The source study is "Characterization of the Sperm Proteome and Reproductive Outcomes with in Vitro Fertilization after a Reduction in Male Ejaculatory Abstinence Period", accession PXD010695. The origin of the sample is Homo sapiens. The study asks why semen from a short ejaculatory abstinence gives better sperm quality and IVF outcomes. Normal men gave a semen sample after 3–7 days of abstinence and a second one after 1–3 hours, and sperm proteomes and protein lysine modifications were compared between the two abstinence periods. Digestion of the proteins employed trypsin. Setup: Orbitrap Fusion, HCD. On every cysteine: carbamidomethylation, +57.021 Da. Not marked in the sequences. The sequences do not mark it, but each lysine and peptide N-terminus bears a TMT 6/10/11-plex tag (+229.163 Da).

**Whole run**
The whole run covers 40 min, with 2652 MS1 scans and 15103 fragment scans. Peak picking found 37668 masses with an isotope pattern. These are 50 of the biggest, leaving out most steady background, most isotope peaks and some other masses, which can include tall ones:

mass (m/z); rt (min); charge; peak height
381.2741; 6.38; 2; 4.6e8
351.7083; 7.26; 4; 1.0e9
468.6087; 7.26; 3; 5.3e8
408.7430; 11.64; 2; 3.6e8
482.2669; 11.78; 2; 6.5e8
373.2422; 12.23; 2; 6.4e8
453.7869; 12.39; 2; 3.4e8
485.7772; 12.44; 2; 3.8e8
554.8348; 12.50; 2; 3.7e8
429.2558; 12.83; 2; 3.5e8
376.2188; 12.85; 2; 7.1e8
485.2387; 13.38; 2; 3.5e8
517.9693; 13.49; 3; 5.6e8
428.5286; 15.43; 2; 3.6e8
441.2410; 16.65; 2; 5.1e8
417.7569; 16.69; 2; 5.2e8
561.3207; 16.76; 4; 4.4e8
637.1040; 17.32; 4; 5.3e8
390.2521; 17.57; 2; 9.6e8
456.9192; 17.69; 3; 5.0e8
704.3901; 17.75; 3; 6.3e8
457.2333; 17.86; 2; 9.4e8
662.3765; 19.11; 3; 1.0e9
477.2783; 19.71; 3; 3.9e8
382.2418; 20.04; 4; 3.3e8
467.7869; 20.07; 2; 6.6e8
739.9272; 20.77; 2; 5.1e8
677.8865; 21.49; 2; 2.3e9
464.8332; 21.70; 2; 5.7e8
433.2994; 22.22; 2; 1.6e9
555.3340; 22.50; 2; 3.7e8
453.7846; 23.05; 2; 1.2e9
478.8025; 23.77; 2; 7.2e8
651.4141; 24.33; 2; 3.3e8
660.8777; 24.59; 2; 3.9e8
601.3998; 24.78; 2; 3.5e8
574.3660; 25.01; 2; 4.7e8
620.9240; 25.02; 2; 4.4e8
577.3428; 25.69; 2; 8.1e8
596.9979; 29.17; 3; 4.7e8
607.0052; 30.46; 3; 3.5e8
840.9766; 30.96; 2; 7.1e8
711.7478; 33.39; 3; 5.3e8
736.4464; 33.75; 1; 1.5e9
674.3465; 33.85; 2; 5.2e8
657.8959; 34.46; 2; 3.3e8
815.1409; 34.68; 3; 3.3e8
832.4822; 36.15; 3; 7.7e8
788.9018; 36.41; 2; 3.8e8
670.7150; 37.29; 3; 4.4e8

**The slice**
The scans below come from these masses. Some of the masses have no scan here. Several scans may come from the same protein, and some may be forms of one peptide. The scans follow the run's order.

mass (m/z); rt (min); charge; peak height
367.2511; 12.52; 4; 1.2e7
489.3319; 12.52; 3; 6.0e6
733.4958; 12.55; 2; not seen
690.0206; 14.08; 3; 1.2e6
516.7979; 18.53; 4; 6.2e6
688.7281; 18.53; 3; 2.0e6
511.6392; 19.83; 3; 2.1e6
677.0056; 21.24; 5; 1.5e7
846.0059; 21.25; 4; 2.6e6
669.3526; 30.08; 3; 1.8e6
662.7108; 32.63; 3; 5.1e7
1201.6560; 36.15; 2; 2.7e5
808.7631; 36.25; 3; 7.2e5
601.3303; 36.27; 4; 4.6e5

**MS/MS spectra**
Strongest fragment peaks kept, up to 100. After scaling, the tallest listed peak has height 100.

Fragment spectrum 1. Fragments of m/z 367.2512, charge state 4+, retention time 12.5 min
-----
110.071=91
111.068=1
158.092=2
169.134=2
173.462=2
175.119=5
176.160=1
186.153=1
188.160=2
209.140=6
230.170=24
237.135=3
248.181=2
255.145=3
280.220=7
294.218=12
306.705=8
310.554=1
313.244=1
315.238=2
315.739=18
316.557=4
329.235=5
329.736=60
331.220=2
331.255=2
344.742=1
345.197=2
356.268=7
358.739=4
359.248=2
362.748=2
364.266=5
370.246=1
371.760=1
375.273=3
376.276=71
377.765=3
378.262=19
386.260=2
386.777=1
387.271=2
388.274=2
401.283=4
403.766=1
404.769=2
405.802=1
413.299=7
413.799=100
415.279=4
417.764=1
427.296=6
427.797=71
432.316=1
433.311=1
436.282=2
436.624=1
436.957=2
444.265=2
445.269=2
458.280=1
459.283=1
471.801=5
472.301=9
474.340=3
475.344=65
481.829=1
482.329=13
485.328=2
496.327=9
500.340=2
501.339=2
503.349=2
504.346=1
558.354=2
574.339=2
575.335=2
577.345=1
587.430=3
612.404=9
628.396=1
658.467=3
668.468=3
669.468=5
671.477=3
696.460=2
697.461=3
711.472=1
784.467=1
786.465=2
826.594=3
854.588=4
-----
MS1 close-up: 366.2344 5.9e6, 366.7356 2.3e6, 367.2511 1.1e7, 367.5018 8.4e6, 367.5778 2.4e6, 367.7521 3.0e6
Peptide matches:
#1 KAPVHVK (99%)
From: Bifunctional glutamate/proline--tRNA ligase (EPRS1, P07814)
Assignments: y1 +K (376.276), y2 +V (475.344), y3 +H (612.404), y3²⁺ (306.705), y4 +V (711.472), y5²⁺ +P (404.769), b1 +K (587.430), b1²⁺ (294.218), b2 +A (658.467), b2²⁺ (329.736), b3²⁺ +P (378.262), b4 +V (854.588), b4²⁺ (427.797), b5²⁺ +H (496.327), b5³⁺ (331.220), y1-NH3 (359.248), a4 (826.594), precursor-H2O⁴⁺ (362.748), internal VH-CO (209.140), internal VH (237.135), imm(H) (110.071), tag ion (230.170)

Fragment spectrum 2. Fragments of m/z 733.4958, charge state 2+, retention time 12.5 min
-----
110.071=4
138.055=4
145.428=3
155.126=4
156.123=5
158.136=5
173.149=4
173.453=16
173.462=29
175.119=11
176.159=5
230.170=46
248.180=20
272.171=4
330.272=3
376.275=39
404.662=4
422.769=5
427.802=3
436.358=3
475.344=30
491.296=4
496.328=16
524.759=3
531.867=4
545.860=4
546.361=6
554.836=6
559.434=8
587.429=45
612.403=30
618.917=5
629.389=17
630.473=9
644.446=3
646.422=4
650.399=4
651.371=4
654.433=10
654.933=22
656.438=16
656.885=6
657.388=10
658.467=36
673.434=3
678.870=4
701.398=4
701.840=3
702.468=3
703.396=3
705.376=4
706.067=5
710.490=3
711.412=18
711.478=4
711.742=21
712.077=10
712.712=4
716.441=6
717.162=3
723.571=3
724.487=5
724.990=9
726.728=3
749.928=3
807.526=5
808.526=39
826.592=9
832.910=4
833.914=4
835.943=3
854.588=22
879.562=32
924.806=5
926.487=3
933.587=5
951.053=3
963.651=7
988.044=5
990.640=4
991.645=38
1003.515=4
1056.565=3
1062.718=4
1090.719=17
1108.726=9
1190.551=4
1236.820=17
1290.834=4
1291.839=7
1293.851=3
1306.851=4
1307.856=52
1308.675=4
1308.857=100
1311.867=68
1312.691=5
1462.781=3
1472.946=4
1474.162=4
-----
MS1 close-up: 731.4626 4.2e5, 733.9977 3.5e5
The same neutral mass as scan 1, in a different charge state and at about the same time. Shared peaks include that scan's b2, b4, b4²⁺, b5²⁺, y1, y2, y3 and y4.
Peptide matches:
#1 KAPVHVK (99%)
From: Bifunctional glutamate/proline--tRNA ligase (EPRS1, P07814)
Assignments: y1 +K (376.275), y2 +V (475.344), y3 +H (612.403), y4 +V (711.478), y5 +P (808.526), y6 +A (879.562), b1 +K (587.429), b2 +A (658.467), b4 +PV (854.588), b4²⁺ (427.802), b5 +H (991.645), b5²⁺ (496.328), b6 +V (1090.719), b6²⁺ (545.860), a1 (559.434), a2 (630.473), a4 (826.592), a5 (963.651), a6 (1062.718), precursor-H2O²⁺ (724.487), precursor-NH3²⁺ (724.990), imm(H) (110.071), tag ion (230.170)

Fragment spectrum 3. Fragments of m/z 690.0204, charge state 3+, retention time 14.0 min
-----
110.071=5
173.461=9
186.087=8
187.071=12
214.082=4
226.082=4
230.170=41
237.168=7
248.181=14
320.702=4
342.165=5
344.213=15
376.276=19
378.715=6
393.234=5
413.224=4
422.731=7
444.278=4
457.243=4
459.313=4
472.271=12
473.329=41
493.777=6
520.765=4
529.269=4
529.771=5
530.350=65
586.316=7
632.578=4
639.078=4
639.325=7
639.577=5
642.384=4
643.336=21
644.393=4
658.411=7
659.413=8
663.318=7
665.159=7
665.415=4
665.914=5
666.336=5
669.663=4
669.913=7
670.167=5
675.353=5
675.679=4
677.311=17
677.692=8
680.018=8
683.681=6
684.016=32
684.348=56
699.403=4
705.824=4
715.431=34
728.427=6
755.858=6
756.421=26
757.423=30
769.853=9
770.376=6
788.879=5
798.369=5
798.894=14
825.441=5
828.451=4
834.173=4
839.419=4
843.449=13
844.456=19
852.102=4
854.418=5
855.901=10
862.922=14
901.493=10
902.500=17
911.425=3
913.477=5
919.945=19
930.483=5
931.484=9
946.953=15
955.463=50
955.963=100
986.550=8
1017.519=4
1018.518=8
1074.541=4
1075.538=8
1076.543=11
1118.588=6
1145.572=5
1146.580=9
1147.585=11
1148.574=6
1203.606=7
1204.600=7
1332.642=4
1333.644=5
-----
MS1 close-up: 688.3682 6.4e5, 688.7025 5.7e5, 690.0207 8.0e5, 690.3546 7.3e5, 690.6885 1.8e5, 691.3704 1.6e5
Peptide matches:
#1 NQGGGLSSSGAGEGQGPK plus a sodium ion in place of a proton (+21.982 Da), site not determined (90%)
From: Bifunctional glutamate/proline--tRNA ligase (EPRS1, P07814)
Assignments: y1 +K (376.276), y2 +P (473.329), y2²⁺ (237.168), y3 +G (530.350), y4 +Q (658.411), y5 +G (715.431), y15²⁺ (770.376), y16²⁺ +G (798.894), y17²⁺ +Q (862.922), b1 +N (344.213), b2 +Q (472.271), b4 +GG (586.316), b5 +G (643.336), b6 +L (756.421), b7 +S (843.449), b8 +S (930.483), b9 +S (1017.519), b10 +G (1074.541), b11 +A (1145.572), y17-NH3²⁺ (854.418), b7-H2O (825.441), a2 (444.278), a6 (728.427), precursor-H2O³⁺ (684.016), precursor-NH3³⁺ (684.348), internal GAG (186.087), tag ion (230.170)

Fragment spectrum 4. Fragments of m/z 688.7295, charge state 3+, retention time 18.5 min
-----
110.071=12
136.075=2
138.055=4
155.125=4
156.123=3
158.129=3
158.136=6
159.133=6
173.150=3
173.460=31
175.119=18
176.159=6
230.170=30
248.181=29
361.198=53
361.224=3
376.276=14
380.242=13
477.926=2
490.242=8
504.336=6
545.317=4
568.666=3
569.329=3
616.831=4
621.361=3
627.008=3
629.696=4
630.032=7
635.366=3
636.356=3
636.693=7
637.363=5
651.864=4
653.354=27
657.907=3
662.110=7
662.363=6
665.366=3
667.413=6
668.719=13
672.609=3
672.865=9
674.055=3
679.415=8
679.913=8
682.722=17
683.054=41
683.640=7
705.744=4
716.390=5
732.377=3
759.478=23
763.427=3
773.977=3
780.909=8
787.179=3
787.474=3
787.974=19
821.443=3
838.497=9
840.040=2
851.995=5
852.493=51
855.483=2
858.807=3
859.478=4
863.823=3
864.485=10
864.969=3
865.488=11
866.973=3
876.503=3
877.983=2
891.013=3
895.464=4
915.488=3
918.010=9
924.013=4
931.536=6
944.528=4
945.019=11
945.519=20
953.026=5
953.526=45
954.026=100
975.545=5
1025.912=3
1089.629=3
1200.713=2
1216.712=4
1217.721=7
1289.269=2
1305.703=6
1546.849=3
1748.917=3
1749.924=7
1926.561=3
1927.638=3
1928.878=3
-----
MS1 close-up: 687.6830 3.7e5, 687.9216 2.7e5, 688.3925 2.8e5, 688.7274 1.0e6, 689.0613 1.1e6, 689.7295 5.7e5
Peptide matches:
#1 GKDSEKIEEWR (99%)
From: Protein O-GlcNAcase (OGA, O60502)
Assignments: y1 +R (175.119), y2 +W (361.198), y3 +E (490.242), y6 +KIE (1089.629), y6²⁺ (545.317), y8 +SE (1305.703), y8²⁺ (653.354), b3 +GKD (759.478), b3²⁺ (380.242), b5 +SE (975.545), b8²⁺ +KIE (787.974), b9²⁺ +E (852.493), b6-H2O²⁺ (657.907), precursor-H2O³⁺ (682.722), precursor-NH3³⁺ (683.054), tag ion (230.170)

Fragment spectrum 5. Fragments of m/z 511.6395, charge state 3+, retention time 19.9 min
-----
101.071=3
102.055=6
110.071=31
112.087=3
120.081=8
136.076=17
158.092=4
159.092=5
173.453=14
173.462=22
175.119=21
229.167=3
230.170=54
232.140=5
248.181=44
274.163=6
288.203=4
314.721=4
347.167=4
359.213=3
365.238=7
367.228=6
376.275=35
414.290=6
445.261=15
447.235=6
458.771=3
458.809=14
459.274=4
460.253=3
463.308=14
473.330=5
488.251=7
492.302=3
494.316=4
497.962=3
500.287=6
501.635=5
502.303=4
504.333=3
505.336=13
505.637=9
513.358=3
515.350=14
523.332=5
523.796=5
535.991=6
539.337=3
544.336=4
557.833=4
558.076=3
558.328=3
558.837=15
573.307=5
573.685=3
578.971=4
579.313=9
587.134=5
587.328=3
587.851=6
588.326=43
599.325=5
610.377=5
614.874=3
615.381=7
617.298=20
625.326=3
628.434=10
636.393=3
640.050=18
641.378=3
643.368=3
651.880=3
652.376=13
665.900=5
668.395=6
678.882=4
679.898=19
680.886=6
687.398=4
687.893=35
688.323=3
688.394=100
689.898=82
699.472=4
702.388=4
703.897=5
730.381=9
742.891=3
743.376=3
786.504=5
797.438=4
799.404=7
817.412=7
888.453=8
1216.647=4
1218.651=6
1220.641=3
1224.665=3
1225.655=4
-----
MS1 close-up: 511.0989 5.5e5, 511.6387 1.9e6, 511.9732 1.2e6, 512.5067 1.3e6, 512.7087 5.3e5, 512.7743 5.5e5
Peptide matches:
#1 EEELSALRK (99%)
From: Huntingtin-interacting protein 1 (HIP1, O00291)
Assignments: y1 +K (376.275), y6²⁺ (458.809), y7²⁺ +E (523.332), y8²⁺ +E (587.851), b1 +E (359.213), b2 +E (488.251), b3 +E (617.298), b4 +L (730.381), b5 +S (817.412), b6 +A (888.453), b8²⁺ +LR (579.313), y2-NH3 (515.350), y3-NH3 (628.434), y3-NH3²⁺ (314.721), y4-NH3 (699.472), y5-NH3 (786.504), b5-H2O (799.404), a4 (702.388), precursor-H2O³⁺ (505.637), imm(E) (102.055), imm(R-NH3) (112.087), tag ion (230.170)

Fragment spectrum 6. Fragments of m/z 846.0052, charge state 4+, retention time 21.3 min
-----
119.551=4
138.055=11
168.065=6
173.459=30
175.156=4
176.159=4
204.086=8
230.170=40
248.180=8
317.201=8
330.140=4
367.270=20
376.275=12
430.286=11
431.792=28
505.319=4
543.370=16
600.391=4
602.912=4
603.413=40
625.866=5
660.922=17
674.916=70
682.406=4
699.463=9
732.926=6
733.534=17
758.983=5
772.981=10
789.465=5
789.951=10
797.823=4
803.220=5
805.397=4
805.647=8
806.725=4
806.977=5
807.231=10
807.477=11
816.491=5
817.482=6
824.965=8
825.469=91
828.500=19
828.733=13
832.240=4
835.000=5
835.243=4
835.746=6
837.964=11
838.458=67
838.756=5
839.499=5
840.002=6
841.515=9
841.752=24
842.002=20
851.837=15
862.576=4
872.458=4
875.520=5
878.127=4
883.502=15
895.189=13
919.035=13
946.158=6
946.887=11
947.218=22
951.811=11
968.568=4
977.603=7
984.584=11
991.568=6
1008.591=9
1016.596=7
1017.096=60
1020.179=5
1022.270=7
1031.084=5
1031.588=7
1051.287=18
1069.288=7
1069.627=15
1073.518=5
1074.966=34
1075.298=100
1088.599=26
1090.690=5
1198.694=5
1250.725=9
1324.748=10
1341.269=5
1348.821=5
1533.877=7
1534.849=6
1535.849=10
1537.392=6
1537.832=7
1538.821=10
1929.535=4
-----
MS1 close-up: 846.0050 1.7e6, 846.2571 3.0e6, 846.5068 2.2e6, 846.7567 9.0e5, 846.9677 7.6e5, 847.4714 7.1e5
Peptide matches:
#1 SLIGVEYKPVSATGAEDKDKK (99%)
From: Bifunctional glutamate/proline--tRNA ligase (EPRS1, P07814)
Assignments: y1 +K (376.275), y2 +K (733.534), y2²⁺ (367.270), y4²⁺ +KD (603.413), y5²⁺ +D (660.922), y9²⁺ (840.002), y10²⁺ +A (875.520), y11²⁺ +S (919.035), y12²⁺ +V (968.568), y13²⁺ +P (1017.096), y15³⁺ +YK (851.837), y18³⁺ +GVE (946.887), y19³⁺ +I (984.584), y20³⁺ +L (1022.270), b1 +S (317.201), b2 +L (430.286), b3 +I (543.370), b4 +G (600.391), b5 +V (699.463), b6 +E (828.500), b7 +Y (991.568), b8 +K (1348.821), b8²⁺ (674.916), b10²⁺ +PV (772.981), b11²⁺ +S (816.491), b16²⁺ (1031.084), b17²⁺ +D (1088.599), b19²⁺ +KD (1324.748), b19³⁺ (883.502), y13-NH3²⁺ (1008.591), precursor-NH3⁴⁺ (841.752), tag ion (230.170), precursor-NH3⁴⁺ isotope (842.002), y18³⁺ isotope (947.218), b16²⁺ isotope (1031.588)

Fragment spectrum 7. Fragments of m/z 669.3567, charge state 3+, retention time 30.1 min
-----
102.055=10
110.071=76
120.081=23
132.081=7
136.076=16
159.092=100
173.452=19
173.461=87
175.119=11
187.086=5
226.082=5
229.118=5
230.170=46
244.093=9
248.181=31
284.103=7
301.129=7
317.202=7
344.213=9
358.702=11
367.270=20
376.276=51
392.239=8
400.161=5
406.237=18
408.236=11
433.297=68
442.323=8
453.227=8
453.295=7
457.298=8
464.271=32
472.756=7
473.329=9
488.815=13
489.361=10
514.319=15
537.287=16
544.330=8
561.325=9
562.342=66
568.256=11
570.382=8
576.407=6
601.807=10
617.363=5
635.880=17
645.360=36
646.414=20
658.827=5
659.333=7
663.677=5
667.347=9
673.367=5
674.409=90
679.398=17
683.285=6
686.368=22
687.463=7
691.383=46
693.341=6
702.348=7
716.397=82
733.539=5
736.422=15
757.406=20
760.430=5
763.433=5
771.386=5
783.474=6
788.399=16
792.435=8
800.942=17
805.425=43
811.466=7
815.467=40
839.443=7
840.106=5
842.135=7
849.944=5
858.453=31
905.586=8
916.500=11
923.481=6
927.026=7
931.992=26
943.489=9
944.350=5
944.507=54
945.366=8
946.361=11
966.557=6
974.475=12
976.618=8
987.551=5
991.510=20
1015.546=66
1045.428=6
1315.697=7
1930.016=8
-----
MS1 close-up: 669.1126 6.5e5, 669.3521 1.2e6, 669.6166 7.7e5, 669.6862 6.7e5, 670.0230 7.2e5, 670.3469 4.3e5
Peptide matches:
#1 NLGMAVEAWNEEGK (90%)
From: Acetoacetyl-CoA synthetase (AACS, Q86V21)
Assignments: y1 +K (376.276), y2 +G (433.297), y3 +E (562.342), y4 +E (691.383), y5 +N (805.425), y6 +W (991.510), b1 +N (344.213), b2 +L (457.298), b3 +G (514.319), b4 +M (645.360), b5 +A (716.397), b6 +V (815.467), b7 +E (944.507), b8 +A (1015.546), y3-H2O (544.330), y4-H2O (673.367), y5-NH3 (788.399), y6-NH3 (974.475), a4 (617.363), a8 (987.551), precursor-NH3³⁺ (663.677), internal NE-H2O (226.082), internal VE (229.118), internal NE (244.093), internal WN (301.129), imm(E) (102.055), imm(W) (159.092), tag ion (230.170)

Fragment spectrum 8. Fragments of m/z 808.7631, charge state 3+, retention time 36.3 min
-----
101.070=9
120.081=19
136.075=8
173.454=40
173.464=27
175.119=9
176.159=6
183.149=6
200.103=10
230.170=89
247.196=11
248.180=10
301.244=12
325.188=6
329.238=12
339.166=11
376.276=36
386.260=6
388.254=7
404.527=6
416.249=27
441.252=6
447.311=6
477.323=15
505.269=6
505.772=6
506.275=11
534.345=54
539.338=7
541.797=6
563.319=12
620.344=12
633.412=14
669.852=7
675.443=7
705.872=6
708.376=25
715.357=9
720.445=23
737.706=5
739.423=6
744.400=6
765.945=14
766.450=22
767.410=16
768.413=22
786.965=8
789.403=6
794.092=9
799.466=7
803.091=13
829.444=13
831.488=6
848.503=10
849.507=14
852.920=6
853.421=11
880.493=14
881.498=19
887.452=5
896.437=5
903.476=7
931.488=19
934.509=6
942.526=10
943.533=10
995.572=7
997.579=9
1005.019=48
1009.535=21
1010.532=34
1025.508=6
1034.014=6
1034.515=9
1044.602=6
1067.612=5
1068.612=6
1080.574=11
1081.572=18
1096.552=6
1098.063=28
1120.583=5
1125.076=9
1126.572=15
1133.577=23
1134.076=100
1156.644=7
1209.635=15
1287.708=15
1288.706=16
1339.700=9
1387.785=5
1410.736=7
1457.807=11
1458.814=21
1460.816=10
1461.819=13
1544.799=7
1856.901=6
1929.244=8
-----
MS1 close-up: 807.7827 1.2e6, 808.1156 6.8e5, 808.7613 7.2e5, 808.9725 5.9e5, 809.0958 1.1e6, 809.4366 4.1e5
Peptide matches: not identified

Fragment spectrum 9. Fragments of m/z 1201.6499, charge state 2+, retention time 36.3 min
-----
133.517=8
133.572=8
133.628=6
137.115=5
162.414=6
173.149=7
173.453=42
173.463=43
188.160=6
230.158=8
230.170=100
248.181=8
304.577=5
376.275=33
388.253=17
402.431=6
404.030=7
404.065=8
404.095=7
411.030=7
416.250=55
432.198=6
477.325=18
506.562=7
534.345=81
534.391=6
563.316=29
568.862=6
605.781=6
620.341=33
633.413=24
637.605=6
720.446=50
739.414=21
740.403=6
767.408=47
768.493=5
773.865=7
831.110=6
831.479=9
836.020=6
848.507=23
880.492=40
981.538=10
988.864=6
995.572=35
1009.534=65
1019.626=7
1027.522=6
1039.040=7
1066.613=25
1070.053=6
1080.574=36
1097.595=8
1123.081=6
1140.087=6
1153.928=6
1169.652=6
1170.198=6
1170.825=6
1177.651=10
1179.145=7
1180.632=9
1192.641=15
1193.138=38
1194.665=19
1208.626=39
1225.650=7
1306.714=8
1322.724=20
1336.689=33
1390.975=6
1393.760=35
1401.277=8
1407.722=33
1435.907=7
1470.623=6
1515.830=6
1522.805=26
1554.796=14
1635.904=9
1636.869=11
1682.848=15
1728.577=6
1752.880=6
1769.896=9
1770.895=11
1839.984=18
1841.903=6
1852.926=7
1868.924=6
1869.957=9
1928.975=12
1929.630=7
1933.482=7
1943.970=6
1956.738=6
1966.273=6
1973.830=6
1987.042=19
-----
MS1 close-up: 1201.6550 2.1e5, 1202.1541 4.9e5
Peptide matches:
#1 WFGFLEAQQAFQSVGTK (99%)
From: Bifunctional glutamate/proline--tRNA ligase (EPRS1, P07814)
Assignments: y1 +K (376.275), y2 +T (477.325), y3 +G (534.345), y4 +V (633.413), y5 +S (720.446), y6 +Q (848.507), y7 +F (995.572), y8 +A (1066.613), y9 +Q (1194.665), y10 +Q (1322.724), y11 +A (1393.760), y12 +E (1522.805), y13 +L (1635.904), y15 +GF (1839.984), y16 +F (1987.042), b1 +W (416.250), b2 +F (563.316), b3 +G (620.341), b4 +F (767.408), b5 +L (880.492), b6 +E (1009.534), b7 +A (1080.574), b8 +Q (1208.626), b9 +Q (1336.689), b10 +A (1407.722), b11 +F (1554.796), b12 +Q (1682.848), b13 +S (1769.896), y6-NH3 (831.479), y9-NH3 (1177.651), b13-NH3 (1752.880), a1 (388.253), a4 (739.414), a6 (981.538), a8 (1180.632), precursor-H2O²⁺ (1192.641), precursor-NH3²⁺ (1193.138), tag ion (230.170), b13 isotope (1770.895)

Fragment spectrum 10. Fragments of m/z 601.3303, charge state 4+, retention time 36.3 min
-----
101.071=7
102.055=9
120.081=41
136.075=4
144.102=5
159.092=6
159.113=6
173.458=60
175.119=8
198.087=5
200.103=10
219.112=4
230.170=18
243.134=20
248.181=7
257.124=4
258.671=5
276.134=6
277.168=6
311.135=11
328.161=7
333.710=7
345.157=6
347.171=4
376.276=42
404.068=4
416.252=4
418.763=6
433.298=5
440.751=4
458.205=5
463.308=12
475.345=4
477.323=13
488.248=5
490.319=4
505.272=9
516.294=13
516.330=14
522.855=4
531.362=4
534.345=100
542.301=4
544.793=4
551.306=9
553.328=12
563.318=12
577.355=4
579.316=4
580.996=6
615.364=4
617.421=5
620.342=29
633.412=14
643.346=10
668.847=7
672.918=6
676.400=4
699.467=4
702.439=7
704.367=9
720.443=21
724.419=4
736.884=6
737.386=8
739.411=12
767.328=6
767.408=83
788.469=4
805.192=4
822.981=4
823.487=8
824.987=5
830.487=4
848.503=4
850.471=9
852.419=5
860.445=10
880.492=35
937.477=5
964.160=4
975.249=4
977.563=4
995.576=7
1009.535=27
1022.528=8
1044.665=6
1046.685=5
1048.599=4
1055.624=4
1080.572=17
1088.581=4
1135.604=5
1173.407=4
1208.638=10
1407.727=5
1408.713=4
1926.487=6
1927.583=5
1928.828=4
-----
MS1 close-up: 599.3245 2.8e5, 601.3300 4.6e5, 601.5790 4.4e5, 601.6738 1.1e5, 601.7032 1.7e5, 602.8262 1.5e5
The same neutral mass as scan 9, in a different charge state and at about the same time. The peaks in common include that scan's b10, y1, y2, y3, y4, y5, y6 and y7.
Peptide matches:
#1 WFGFLEAQQAFQSVGTK (99%)
From: Bifunctional glutamate/proline--tRNA ligase (EPRS1, P07814)
Assignments: y1 +K (376.276), y2 +T (477.323), y3 +G (534.345), y4 +V (633.412), y5 +S (720.443), y6 +Q (848.503), y7 +F (995.576), b1 +W (416.252), b2 +F (563.318), b3 +G (620.342), b4 +F (767.408), b5 +L (880.492), b6 +E (1009.535), b7 +A (1080.572), b8 +Q (1208.638), b10 +QA (1407.727), y3-H2O (516.330), y3-H2O²⁺ (258.671), y5-H2O (702.439), y6-H2O (830.487), y7-H2O (977.563), y8-H2O (1048.599), a4 (739.411), internal AQ (200.103), internal AF (219.112), internal LE (243.134), internal QQ (257.124), internal FQ (276.134), internal AQQ (328.161), internal QAF (347.171), imm(Q) (101.071), imm(E) (102.055), imm(F) (120.081), imm(W) (159.092), tag ion (230.170)

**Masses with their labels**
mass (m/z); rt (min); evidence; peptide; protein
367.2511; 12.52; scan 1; KAPVHVK; EPRS1
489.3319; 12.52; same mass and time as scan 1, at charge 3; KAPVHVK; EPRS1
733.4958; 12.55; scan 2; KAPVHVK; EPRS1
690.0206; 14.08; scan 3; NQGGGLSSSGAGEGQGPK with a sodium ion in place of a proton (+21.982 Da) (unlocalised); EPRS1
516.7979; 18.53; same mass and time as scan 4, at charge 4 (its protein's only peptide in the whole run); GKDSEKIEEWR; OGA (rests on one peptide)
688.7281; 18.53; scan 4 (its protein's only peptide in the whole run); GKDSEKIEEWR; OGA (rests on one peptide)
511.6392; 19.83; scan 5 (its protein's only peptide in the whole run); EEELSALRK; HIP1 (rests on one peptide)
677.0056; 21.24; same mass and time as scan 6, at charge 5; SLIGVEYKPVSATGAEDKDKK; EPRS1
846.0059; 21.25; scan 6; SLIGVEYKPVSATGAEDKDKK; EPRS1
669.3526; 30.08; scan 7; NLGMAVEAWNEEGK; AACS
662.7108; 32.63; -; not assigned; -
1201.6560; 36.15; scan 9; WFGFLEAQQAFQSVGTK; EPRS1
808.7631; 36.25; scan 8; not assigned; -
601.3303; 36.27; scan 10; WFGFLEAQQAFQSVGTK; EPRS1

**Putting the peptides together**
- Scans 1, 2, 3, 6, 9 and 10: 4 peptides of Bifunctional glutamate/proline--tRNA ligase (EPRS1, P07814). These scans cover residues 142-148, 150-166, 944-964 and 992-1009 of its 1512 residues.